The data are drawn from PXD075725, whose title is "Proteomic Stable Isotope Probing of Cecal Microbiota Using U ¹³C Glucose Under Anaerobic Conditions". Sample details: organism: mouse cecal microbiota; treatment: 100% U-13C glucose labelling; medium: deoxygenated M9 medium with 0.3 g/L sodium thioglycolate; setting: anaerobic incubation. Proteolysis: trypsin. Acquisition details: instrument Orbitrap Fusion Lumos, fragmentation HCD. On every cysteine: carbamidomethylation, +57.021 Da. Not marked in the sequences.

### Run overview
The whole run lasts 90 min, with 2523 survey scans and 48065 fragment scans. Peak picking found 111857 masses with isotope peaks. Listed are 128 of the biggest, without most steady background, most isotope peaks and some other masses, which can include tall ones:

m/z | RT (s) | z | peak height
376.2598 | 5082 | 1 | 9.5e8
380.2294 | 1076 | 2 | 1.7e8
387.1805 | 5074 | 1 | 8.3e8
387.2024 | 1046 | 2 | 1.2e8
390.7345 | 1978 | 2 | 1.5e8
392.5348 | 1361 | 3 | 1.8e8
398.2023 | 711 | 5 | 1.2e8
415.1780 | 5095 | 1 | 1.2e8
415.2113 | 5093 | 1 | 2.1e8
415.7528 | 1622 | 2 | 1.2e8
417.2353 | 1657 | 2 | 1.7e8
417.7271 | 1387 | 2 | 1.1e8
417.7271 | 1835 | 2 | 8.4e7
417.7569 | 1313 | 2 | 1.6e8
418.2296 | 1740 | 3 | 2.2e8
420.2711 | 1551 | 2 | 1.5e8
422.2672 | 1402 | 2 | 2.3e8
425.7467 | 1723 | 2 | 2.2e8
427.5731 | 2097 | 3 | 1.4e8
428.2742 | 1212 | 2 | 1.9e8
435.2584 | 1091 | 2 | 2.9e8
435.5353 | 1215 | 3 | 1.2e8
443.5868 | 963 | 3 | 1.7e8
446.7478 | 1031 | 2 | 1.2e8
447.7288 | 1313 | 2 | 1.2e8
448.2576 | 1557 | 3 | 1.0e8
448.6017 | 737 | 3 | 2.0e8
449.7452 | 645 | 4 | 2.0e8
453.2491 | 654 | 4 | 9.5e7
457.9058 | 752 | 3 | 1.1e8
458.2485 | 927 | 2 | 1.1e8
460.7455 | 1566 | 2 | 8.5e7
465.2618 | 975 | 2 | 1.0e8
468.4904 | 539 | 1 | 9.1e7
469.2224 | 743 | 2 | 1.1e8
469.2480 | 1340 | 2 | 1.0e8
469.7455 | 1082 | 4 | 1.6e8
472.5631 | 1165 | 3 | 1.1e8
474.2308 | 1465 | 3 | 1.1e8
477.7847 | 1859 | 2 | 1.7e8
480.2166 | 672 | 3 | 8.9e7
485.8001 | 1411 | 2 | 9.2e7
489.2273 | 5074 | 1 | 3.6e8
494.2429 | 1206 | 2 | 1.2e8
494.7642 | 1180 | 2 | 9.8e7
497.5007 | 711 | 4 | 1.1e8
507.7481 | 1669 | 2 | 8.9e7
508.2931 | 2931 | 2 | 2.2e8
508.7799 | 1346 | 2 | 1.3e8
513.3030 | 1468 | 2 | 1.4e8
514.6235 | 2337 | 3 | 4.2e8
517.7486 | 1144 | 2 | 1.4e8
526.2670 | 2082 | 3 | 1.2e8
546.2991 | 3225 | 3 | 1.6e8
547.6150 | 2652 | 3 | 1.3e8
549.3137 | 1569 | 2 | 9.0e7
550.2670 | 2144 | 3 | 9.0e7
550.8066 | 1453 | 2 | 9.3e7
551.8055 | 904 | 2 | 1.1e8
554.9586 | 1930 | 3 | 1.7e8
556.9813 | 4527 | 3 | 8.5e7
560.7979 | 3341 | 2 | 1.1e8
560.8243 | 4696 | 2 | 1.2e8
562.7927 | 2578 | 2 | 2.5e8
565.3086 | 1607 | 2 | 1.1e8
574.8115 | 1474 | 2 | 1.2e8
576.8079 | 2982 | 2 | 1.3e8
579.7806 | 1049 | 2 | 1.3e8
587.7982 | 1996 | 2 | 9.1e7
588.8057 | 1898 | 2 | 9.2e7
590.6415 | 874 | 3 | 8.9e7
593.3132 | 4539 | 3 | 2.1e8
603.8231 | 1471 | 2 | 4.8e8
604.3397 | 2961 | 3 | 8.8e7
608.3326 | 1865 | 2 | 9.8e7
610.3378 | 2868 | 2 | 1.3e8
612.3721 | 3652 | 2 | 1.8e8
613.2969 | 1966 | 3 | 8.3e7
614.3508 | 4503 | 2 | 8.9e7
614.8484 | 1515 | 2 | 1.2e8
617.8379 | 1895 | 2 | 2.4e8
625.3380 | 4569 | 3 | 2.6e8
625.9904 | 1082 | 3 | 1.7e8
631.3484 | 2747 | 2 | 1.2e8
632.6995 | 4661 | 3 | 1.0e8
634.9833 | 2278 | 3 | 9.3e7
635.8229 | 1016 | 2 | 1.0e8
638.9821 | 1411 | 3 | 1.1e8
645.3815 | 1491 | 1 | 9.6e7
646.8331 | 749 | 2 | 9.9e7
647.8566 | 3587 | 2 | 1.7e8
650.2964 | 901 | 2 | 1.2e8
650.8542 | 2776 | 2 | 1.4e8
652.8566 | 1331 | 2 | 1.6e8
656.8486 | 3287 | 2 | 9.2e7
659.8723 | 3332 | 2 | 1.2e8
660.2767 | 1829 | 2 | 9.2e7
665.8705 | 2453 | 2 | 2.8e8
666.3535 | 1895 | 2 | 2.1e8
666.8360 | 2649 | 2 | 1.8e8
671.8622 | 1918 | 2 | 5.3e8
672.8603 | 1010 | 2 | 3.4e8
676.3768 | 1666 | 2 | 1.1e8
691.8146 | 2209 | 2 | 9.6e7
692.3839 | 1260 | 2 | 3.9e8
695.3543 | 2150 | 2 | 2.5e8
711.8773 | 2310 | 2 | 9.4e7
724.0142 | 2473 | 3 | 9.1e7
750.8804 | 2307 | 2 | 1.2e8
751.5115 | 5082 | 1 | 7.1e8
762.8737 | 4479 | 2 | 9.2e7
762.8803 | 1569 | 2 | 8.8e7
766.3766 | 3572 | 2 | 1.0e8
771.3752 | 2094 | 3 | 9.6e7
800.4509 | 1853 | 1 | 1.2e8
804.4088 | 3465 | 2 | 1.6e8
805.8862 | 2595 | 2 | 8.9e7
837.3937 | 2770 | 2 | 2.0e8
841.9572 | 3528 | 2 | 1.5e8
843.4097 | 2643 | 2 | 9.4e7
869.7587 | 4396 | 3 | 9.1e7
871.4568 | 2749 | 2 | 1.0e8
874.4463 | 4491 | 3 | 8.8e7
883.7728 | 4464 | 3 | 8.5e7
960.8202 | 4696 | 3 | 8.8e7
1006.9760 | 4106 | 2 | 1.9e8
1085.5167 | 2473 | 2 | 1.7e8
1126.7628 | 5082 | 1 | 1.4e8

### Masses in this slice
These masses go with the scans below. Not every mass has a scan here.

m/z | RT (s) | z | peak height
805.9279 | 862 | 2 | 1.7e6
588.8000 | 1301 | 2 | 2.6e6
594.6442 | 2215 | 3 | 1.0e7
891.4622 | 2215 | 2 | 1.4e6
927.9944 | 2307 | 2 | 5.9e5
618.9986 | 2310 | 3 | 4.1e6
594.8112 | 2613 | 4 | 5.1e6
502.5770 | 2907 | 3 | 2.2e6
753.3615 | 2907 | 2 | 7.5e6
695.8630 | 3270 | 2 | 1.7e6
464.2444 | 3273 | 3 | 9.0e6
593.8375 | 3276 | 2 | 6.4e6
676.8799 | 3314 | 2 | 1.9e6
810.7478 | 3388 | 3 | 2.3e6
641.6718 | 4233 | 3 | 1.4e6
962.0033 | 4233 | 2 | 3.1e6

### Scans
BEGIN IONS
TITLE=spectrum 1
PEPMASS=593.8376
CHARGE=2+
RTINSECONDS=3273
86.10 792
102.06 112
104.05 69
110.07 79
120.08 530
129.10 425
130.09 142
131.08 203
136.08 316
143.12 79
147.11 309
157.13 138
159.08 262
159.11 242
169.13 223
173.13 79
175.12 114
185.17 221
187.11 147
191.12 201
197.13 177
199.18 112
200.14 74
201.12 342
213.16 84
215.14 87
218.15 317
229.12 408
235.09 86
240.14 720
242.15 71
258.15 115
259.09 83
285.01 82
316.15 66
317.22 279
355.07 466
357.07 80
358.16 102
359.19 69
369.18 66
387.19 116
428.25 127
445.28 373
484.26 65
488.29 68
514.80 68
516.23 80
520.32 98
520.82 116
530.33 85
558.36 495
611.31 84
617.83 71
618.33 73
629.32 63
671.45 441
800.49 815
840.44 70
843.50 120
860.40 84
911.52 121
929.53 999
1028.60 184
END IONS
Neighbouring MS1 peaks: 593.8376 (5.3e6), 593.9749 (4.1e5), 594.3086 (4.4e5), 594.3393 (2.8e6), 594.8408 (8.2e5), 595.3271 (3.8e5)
Likeliest peptide: GTDLEALVAIGK (prob. 45%); else GTDLELAVAIGK (prob. 25%); else EKEIQVAIEK (prob. 5%); else something else (prob. 25%)
Fragment ions for the leading candidate:
ion	m/z
imm. L/I	86.10
imm. E	102.06
y1-H2O+	129.10
y1-NH3+	130.09
a2+	131.08
y1+	147.11
b2+	159.08
y2-NH3+	187.11
int. AIG	242.15
y3+	317.22
int. DLE	358.16
a4+	359.19
b4-H2O+	369.18
b4+	387.19
y10++	514.80
b5+	516.23
y7+	671.45
y8+	800.49
y10+	1028.60

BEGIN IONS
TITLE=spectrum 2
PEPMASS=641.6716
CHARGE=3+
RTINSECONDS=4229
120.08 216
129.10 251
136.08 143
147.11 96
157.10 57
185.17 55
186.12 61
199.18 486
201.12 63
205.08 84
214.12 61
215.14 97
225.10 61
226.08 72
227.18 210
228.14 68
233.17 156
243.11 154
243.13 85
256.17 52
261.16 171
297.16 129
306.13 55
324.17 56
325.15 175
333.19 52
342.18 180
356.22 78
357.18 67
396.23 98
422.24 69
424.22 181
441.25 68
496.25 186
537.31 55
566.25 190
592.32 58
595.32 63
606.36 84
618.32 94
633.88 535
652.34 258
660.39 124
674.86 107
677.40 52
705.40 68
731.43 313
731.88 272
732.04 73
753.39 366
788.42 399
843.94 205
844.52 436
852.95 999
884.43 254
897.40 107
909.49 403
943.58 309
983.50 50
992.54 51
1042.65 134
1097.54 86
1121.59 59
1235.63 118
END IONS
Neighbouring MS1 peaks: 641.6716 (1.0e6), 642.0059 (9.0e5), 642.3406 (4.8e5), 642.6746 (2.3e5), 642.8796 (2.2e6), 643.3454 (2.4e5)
Likeliest peptide: GVVTELGAVNVMTGVYTGR (prob. 99%)
Fragment ions:
ion	m/z
a2+	129.10
imm. Y	136.08
b2+	157.10
b3+	256.17
y3+	333.19
y4+	496.25
y5+	595.32
y6+	652.34
y7+	753.39
y8+	884.43
y9+	983.50
y10+	1097.54

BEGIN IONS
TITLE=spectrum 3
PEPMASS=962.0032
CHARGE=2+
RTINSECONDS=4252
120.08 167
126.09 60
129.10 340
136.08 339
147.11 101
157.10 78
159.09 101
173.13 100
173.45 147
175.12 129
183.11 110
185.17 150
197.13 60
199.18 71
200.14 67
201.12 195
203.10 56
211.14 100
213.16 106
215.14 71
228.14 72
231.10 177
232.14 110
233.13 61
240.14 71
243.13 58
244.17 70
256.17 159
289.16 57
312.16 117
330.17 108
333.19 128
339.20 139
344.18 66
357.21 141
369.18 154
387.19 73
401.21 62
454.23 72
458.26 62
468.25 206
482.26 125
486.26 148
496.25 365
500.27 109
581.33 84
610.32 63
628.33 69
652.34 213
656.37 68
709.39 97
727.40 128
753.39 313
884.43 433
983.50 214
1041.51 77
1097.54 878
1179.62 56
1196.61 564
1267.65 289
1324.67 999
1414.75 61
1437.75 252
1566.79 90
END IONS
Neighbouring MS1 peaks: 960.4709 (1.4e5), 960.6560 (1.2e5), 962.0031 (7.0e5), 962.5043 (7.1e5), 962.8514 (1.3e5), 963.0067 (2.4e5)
Same neutral mass as scan 2, in a different charge state and at about the same time. The peaks in common include that scan's b3+, y3+, y4+, y6+, y7+, y8+, y9+ and y10+.
Likeliest peptide: GVVTELGAVNVMTGVYTGR (prob. 99%)
Fragment ions:
ion	m/z
a2+	129.10
imm. Y	136.08
b2+	157.10
int. VT-CO	173.13
y1+	175.12
int. VT-H2O	183.11
int. VT	201.12
int. TE-CO	203.10
int. EL-CO	215.14
int. GAV	228.14
int. TE	231.10
y2+	232.14
int. EL	243.13
b3+	256.17
int. VTE-H2O	312.16
int. VTE	330.17
y3+	333.19
b4-H2O+	339.20
int. TEL	344.18
b4+	357.21
int. TELG	401.21
a5+	458.26
b5-H2O+	468.25
b5+	486.26
y4+	496.25
b6-H2O+	581.33
y6+	652.34
b7+	656.37
b8-H2O+	709.39
b8+	727.40
y7+	753.39
y8+	884.43
y9+	983.50
y10+	1097.54
y11+	1196.61
y12+	1267.65
y13+	1324.67
y14+	1437.75
y15+	1566.79

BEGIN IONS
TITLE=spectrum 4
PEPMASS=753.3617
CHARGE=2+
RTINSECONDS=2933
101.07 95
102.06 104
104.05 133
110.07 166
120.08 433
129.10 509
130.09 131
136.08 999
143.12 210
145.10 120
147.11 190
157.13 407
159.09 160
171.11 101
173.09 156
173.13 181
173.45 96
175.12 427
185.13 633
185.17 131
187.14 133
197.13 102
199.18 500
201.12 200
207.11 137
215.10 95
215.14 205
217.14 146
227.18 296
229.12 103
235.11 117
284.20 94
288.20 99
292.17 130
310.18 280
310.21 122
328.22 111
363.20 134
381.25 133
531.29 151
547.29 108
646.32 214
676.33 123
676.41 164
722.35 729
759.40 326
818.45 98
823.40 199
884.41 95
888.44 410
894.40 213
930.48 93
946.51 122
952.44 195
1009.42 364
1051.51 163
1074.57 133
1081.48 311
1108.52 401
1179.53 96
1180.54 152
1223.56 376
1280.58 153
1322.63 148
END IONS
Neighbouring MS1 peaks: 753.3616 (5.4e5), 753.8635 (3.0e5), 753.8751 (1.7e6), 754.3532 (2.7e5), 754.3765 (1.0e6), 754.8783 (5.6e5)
Likeliest peptide: MNDAGAQAWATLTR (prob. 90%)
Fragment ions:
ion	m/z
imm. Q	101.07
imm. M	104.05
imm. W	159.09
y1+	175.12
y7+	818.45
y8+	946.51
y10+	1074.57
Probable second peptide in the scan: IAVDGYELDEVQR, 2+, precursor 753.87. Ions: b2+ 185.13, b3+ 284.20, y4+ 531.29, y5+ 646.32, y6+ 759.40, y7+ 888.44, y8+ 1051.51, y9+ 1108.52, y10+ 1223.56, y11+ 1322.63

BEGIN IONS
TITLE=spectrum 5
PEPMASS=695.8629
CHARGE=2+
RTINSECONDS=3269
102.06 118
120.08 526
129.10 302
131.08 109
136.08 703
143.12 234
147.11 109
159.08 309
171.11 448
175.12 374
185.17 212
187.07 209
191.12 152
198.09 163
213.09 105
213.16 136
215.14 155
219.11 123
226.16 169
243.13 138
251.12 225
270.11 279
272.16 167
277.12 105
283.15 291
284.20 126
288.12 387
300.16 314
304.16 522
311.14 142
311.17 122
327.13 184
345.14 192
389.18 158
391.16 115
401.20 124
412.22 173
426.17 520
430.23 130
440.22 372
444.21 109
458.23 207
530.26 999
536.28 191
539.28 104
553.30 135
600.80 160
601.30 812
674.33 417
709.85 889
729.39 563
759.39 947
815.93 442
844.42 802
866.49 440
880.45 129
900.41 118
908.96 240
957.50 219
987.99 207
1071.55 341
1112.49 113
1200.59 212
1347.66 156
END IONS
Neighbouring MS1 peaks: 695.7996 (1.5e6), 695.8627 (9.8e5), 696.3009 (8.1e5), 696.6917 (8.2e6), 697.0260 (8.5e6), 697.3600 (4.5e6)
Likeliest peptide: YFDVPLVLCHK (prob. 98%)
Fragment ions:
ion	m/z
imm. F	120.08
y1-H2O+	129.10
imm. Y	136.08
y1+	147.11
a2+	283.15
b2+	311.14
b3+	426.17
y3+	444.21
y7+	866.49

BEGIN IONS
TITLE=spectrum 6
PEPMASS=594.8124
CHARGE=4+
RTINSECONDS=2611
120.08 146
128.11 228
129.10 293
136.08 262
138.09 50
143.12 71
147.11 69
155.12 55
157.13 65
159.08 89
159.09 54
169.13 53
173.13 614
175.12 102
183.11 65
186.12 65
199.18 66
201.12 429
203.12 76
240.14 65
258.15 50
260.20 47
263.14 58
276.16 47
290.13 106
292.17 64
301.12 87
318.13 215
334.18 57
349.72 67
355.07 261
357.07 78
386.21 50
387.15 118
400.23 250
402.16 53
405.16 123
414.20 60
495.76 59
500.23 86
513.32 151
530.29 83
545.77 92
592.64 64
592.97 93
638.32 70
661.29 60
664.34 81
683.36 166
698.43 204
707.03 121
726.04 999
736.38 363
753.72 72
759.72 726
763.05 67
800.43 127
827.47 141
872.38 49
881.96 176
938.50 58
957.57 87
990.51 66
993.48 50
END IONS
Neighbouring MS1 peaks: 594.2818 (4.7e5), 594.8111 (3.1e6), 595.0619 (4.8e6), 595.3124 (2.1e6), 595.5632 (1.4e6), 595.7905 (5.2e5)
Likeliest peptide: VTGAGDIYKPVSETMEGKLPQR (prob. 99%)
Fragment ions:
ion	m/z
imm. Y	136.08
int. TG	159.08
a2+	173.13
y1+	175.12
b2-H2O+	183.11
int. GK	186.12
b2+	201.12
b3-H2O+	240.14
b3+	258.15
int. YK	292.17
int. GAGD	301.12
int. SET	318.13
y6++	349.72
b5+	386.21
y3+	400.23
y4+	513.32
y9++	530.29
y11++	638.32
y17+++	664.34
y18+++	683.36
y6+	698.43
y19+++	707.03
y20+++	726.04
y13++	736.38
y21+++	759.72
y14++	800.43
y7+	827.47
y15++	881.96
y16++	938.50

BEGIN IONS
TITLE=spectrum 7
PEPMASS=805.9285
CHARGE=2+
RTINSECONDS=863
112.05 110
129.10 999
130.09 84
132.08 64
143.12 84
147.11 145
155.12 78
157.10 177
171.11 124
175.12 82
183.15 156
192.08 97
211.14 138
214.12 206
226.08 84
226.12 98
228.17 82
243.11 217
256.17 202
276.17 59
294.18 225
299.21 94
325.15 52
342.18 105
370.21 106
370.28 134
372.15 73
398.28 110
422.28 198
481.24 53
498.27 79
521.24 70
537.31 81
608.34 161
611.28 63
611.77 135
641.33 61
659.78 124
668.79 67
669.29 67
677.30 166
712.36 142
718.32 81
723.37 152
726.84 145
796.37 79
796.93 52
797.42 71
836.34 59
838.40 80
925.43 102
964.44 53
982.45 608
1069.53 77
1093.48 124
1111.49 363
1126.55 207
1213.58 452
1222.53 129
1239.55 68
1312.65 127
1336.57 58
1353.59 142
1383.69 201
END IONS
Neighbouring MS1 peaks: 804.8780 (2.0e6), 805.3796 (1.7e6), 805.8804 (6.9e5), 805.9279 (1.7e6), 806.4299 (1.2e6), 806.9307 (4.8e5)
Likeliest peptide: KVAVSGSGNVATYTTR (prob. 99%)
Fragment ions:
ion	m/z
y1+	175.12
b2-NH3+	211.14
b2+	228.17
y2+	276.17
b3+	299.21
int. GNVA	342.18
a4+	370.28
b4+	398.28
y5+	641.33
y6+	712.36
prec-H2O++	796.93
prec-NH3++	797.42
y10+	1069.53
y11+	1126.55
y12+	1213.58
y13+	1312.65
y14+	1383.69
Probable second peptide in the scan: GVVNQEGSDDADKFK, 2+, precursor 804.88. Ions: y1+ 147.11, b2+ 157.10, b3+ 256.17, y2+ 294.18, b4+ 370.21, y3+ 422.28, b5+ 498.27, y4+ 537.31, y5+ 608.34, y6+ 723.37, y7+ 838.40, y8+ 925.43, y9+ 982.45, y10+ 1111.49, y11+ 1239.55, y12+ 1353.59

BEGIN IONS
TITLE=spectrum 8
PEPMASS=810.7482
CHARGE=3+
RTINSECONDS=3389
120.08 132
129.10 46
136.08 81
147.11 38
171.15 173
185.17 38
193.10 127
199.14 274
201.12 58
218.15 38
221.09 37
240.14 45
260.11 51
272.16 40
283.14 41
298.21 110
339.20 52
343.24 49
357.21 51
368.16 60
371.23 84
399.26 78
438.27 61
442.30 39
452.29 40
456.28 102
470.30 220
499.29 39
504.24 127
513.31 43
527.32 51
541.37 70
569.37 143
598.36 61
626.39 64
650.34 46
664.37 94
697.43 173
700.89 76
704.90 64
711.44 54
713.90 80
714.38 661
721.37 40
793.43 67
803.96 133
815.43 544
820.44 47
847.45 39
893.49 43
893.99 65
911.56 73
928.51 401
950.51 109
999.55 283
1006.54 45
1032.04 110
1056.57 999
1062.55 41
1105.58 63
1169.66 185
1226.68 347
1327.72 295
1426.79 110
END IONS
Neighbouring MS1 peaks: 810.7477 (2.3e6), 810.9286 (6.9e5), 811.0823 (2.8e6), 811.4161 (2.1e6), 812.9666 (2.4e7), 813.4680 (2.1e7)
Likeliest peptide: GYFYNSLGQPLKNTSGDIASGIK (prob. 90%)
Fragment ions:
ion	m/z
imm. F	120.08
y1-H2O+	129.10
imm. Y	136.08
y1+	147.11
a2+	193.10
b2+	221.09
b3+	368.16
y14++	700.89
y16++	793.43
y9+	847.45
y18++	893.49
y18++ isotope	893.99
y19++	950.51
y20++	1032.04
y11+	1062.55
y21++	1105.58

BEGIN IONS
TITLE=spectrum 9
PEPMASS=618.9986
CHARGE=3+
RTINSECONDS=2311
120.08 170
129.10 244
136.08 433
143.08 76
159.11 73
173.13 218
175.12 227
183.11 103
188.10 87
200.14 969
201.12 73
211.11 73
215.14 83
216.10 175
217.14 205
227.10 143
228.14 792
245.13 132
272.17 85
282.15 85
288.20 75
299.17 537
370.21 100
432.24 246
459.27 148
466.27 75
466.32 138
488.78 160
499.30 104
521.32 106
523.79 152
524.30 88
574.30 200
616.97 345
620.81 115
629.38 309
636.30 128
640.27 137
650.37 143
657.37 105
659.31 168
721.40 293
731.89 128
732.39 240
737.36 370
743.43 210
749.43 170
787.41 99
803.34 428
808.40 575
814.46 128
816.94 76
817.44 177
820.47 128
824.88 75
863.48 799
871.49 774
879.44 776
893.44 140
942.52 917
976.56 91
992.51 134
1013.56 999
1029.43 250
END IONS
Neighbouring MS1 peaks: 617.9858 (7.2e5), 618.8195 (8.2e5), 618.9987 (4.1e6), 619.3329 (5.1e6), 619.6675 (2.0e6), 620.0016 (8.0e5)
Likeliest peptide: VRPLPADNIAAYDNAVR (prob. 99%)
Fragment ions:
ion	m/z
imm. Y	136.08
y1+	175.12
int. NIA	299.17
int. NIAA	370.21
b8++	432.24
y4+	459.27
b4+	466.32
b9++	488.78
y5+	574.30
y6+	737.36
b7+	749.43
y7+	808.40
b8+	863.48
y8+	879.44
b9+	976.56
y9+	992.51

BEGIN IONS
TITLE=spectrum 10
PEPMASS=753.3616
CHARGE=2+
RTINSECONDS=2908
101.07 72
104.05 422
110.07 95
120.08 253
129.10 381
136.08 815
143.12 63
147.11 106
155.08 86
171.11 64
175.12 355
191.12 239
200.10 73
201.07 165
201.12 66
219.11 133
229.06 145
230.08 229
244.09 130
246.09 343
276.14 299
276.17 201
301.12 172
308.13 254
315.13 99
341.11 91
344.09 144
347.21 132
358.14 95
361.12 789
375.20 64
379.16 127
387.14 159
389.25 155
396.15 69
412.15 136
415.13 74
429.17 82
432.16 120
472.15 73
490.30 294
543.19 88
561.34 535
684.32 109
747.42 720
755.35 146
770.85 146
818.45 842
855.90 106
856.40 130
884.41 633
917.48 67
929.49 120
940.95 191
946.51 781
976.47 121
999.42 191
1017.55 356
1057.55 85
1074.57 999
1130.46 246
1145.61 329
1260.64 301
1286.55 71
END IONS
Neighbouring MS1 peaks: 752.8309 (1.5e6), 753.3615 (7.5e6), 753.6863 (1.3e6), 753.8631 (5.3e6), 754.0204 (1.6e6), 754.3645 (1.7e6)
Same precursor as scan 4 and at about the same time. Recurring here: scan 4's y1+, y7+, y8+ and y10+.
Likeliest peptide: MNDAGAQAWATLTR (prob. 98%)
Fragment ions:
ion	m/z
imm. Q	101.07
imm. M	104.05
y1+	175.12
int. AQ	200.10
b2-NH3+	229.06
int. ND	230.08
int. DAG	244.09
b2+	246.09
y2+	276.17
int. NDA	301.12
int. DAGA	315.13
b3-NH3+	344.09
int. NDAG	358.14
b3+	361.12
y3+	389.25
b4-NH3+	415.13
b4+	432.16
b5-NH3+	472.15
y4+	490.30
b6-NH3+	543.19
y5+	561.34
y6+	747.42
y7+	818.45
y8-NH3+	929.49
y8+	946.51
y9+	1017.55
y10-NH3+	1057.55
y10+	1074.57
y11+	1145.61
y12+	1260.64
Probable second peptide in the scan: AFGVMDEAAGM(+15.99)AYR, 2+, precursor 752.83. Ions: b2+ 219.11, b3+ 276.14, b4+ 375.20, y6+ 684.32, y7+ 755.35, y9+ 999.42, y10+ 1130.46, y12+ 1286.55

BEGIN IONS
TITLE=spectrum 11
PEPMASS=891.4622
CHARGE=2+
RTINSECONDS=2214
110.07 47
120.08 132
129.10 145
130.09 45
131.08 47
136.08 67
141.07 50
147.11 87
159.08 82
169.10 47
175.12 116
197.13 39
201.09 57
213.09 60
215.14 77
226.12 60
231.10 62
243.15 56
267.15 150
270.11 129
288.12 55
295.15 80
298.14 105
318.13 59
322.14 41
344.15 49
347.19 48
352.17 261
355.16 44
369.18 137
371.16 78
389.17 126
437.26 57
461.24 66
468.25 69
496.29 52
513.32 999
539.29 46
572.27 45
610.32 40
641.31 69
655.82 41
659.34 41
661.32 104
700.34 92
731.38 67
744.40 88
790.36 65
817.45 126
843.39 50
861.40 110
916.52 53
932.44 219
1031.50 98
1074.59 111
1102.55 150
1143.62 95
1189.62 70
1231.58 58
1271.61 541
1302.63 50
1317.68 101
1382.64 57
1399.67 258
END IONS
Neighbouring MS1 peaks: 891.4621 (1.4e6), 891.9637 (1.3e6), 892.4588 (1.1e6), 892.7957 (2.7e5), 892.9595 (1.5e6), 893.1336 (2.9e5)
Likeliest peptide: FFGLGADGTVGANKNSVK (prob. 90%)
Fragment ions:
ion	m/z
imm. F	120.08
y1-H2O+	129.10
y1-NH3+	130.09
y1+	147.11
a2+	267.15
b2+	295.15
b3+	352.17
y14++	659.34
y16++	744.40
y8+	817.45
y9+	916.52
y11+	1074.59
y12+	1189.62
y14+	1317.68

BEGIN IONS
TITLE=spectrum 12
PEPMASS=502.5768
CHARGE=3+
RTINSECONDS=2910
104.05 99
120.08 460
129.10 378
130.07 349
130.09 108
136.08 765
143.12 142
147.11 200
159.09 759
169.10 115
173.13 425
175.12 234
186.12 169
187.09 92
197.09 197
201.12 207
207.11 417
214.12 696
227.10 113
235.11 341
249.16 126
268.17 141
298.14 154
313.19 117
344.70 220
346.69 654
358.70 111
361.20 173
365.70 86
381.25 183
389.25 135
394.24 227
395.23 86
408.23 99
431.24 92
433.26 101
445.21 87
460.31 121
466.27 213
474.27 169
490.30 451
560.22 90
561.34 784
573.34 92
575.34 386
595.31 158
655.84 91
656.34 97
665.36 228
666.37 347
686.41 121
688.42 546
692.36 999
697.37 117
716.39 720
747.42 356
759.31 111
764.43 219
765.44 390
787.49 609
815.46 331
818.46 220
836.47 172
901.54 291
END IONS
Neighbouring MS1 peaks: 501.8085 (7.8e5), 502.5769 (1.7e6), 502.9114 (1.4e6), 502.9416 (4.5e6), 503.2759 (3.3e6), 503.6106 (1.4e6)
Same neutral mass as scan 10, in a different charge state and at about the same time. Shared peaks include scan 10's y1+, y3+, y4+, y5+, y6+ and y7+.
Likeliest peptide: MNDAGAQAWATLTR (prob. 99%)
Fragment ions:
ion	m/z
imm. M	104.05
imm. W	159.09
y1+	175.12
y3-H2O++	186.12
y6-NH3++	365.70
y3+	389.25
y4+	490.30
b6+	560.22
y5+	561.34
y6+	747.42
b8+	759.31
y7+	818.46
Probable second peptide in the scan: LYRPWVPEAFTK, 3+, precursor 502.94. Ions: y1+ 147.11, y3+ 395.23, b3+ 433.26, y4+ 466.27, y5+ 595.31, y6+ 692.36, b5+ 716.39, b6+ 815.46

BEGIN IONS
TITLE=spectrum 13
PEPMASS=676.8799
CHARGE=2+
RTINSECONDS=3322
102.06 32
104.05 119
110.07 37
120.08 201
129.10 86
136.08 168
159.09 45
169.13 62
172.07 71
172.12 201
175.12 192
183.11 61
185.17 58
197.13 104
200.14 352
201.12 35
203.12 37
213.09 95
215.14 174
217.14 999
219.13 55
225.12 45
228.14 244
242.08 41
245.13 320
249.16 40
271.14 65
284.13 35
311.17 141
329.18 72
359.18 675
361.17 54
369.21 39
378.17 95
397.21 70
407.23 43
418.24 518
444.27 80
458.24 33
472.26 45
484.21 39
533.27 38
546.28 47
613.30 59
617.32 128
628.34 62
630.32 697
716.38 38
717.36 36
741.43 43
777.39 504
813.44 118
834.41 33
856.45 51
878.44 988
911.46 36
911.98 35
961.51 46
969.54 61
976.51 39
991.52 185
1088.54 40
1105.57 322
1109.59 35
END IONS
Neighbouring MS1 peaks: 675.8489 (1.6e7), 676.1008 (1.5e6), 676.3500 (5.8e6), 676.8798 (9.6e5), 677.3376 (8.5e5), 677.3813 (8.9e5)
Likeliest peptide: GNVIIDIPENIR (prob. 90%)
Fragment ions:
ion	m/z
imm. E	102.06
b2+	172.07
y1+	175.12
b3+	271.14
y5+	628.34
y6+	741.43
y7+	856.45
y8+	969.54
Probable second peptide in the scan: MINITFPDGSVR, 2+, precursor 675.35. Ions: b2+ 245.13, b3+ 359.18, y4+ 418.24, b4+ 472.26, y5+ 533.27, y6+ 630.32, y7+ 777.39, y8+ 878.44, y9+ 991.52, y10+ 1105.57

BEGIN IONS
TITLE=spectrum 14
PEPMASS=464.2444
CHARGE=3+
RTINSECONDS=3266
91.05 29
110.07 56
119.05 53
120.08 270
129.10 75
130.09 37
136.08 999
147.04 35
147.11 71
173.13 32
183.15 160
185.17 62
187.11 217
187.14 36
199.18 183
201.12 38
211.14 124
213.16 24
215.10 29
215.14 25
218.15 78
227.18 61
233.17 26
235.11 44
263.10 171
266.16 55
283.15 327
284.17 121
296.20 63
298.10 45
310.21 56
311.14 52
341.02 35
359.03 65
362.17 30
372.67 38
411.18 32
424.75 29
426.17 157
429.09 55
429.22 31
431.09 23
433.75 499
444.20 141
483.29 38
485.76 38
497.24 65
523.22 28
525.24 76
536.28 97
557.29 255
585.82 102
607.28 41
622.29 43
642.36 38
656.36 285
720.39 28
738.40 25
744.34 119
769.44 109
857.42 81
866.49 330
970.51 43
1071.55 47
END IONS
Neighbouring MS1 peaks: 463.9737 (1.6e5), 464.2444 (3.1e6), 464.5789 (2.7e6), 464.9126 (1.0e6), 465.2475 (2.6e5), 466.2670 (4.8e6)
Same neutral mass as scan 5, in a different charge state and at about the same time. Recurring here: scan 5's b2+, b3+, y1+, y3+ and y7+.
Likeliest peptide: YFDVPLVLCHK (prob. 99%)
Fragment ions:
ion	m/z
imm. H	110.07
imm. F	120.08
y1-H2O+	129.10
y1-NH3+	130.09
imm. Y	136.08
y1+	147.11
int. PL-CO	183.15
int. LV-CO	185.17
int. DV-CO	187.11
int. PL	211.14
int. LV	213.16
int. DV	215.10
int. FD-CO	235.11
int. FD	263.10
y2-H2O+	266.16
a2+	283.15
y2+	284.17
int. CH	298.10
int. VPL	310.21
b2+	311.14
int. FDV	362.17
int. LCH	411.18
b3+	426.17
y7++	433.75
y3+	444.20
y8++	483.29
a4+	497.24
b4+	525.24
y4+	557.29
b5+	622.29
y5+	656.36
int. PLVLCH	720.39
y6+	769.44
y7+	866.49

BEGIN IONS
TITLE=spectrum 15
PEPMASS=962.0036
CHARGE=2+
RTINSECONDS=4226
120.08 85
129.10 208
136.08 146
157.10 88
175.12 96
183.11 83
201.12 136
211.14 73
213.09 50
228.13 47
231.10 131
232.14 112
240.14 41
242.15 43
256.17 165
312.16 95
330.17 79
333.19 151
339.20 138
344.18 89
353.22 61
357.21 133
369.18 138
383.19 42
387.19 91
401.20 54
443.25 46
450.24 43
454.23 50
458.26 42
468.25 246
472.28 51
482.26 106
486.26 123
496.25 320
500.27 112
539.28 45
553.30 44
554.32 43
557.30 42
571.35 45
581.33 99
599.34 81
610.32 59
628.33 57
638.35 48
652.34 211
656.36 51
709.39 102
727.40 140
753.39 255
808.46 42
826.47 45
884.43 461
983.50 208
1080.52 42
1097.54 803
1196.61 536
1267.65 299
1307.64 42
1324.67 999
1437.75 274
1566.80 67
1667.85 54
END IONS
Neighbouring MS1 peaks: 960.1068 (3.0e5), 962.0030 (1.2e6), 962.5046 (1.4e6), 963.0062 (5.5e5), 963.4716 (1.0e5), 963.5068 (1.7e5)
Same neutral mass as scan 2, at another charge and at about the same time. The peaks in common include that scan's b3+, y3+, y4+, y6+, y7+, y8+, y9+ and y10+.
Likeliest peptide: GVVTELGAVNVMTGVYTGR (prob. 99%)
Fragment ions:
ion	m/z
a2+	129.10
imm. Y	136.08
b2+	157.10
y1+	175.12
int. VT-H2O	183.11
int. VT	201.12
int. TE-H2O	213.09
int. GAV	228.13
int. TE	231.10
y2+	232.14
int. LGA	242.15
b3+	256.17
int. VTE-H2O	312.16
int. VTE	330.17
y3+	333.19
b4-H2O+	339.20
int. TEL	344.18
b4+	357.21
int. TELG	401.20
int. VTEL	443.25
a5+	458.26
b5-H2O+	468.25
b5+	486.26
y4+	496.25
a6+	571.35
b6-H2O+	581.33
b6+	599.34
b7-H2O+	638.35
y6+	652.34
b7+	656.36
b8-H2O+	709.39
b8+	727.40
y7+	753.39
b9-H2O+	808.46
b9+	826.47
y8+	884.43
y9+	983.50
y10-NH3+	1080.52
y10+	1097.54
y11+	1196.61
y12+	1267.65
y13-NH3+	1307.64
y13+	1324.67
y14+	1437.75
y15+	1566.80
y16+	1667.85

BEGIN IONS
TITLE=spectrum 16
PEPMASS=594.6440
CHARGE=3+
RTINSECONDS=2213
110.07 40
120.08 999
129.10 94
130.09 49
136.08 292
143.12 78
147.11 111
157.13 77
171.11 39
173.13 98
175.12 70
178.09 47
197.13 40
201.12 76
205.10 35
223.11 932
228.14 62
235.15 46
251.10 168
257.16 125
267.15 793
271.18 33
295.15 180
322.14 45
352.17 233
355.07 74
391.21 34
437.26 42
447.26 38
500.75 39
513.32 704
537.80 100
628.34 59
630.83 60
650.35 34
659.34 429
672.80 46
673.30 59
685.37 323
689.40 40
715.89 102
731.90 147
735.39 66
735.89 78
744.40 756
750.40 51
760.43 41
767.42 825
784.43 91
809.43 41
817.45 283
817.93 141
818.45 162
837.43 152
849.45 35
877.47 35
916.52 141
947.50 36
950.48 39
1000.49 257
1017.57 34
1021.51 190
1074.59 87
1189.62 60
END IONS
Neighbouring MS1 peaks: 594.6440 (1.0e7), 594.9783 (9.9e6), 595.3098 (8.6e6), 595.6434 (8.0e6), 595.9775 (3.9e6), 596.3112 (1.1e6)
Same neutral mass as scan 11, in a different charge state and at about the same time. Shared peaks include that scan's b3+, y1+, y8+, y9+, y11+, y12+, y14++ and y16++.
Likeliest peptide: FFGLGADGTVGANKNSVK (prob. 99%)
Fragment ions:
ion	m/z
imm. F	120.08
y1-H2O+	129.10
y1-NH3+	130.09
int. GL-CO	143.12
y1+	147.11
int. GL	171.11
int. TV-CO	173.13
int. TV	201.12
int. FG	205.10
int. GLG	228.14
a2+	267.15
b2+	295.15
b3+	352.17
y4+	447.26
y11++	537.80
y13++	630.83
y14++	659.34
y6+	689.40
y15++	715.89
y16-H2O++	735.39
y16-NH3++	735.89
y16++	744.40
y7+	760.43
y8+	817.45
y17++	817.93
y9+	916.52
y10+	1017.57
y11+	1074.59
y12+	1189.62

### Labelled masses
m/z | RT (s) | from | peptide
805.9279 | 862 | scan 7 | KVAVSGSGNVATYTTR
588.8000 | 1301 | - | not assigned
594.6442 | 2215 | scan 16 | FFGLGADGTVGANKNSVK
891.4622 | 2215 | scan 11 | FFGLGADGTVGANKNSVK
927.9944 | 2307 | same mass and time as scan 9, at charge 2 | VRPLPADNIAAYDNAVR
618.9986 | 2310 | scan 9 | VRPLPADNIAAYDNAVR
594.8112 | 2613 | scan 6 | VTGAGDIYKPVSETMEGKLPQR
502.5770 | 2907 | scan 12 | MNDAGAQAWATLTR
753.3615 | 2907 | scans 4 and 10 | MNDAGAQAWATLTR
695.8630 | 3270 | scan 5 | YFDVPLVLCHK
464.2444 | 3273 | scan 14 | YFDVPLVLCHK
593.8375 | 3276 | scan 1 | GTDLEALVAIGK (only a guess)
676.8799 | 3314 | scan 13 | GNVIIDIPENIR
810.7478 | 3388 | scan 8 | GYFYNSLGQPLKNTSGDIASGIK
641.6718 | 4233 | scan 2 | GVVTELGAVNVMTGVYTGR
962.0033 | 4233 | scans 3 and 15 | GVVTELGAVNVMTGVYTGR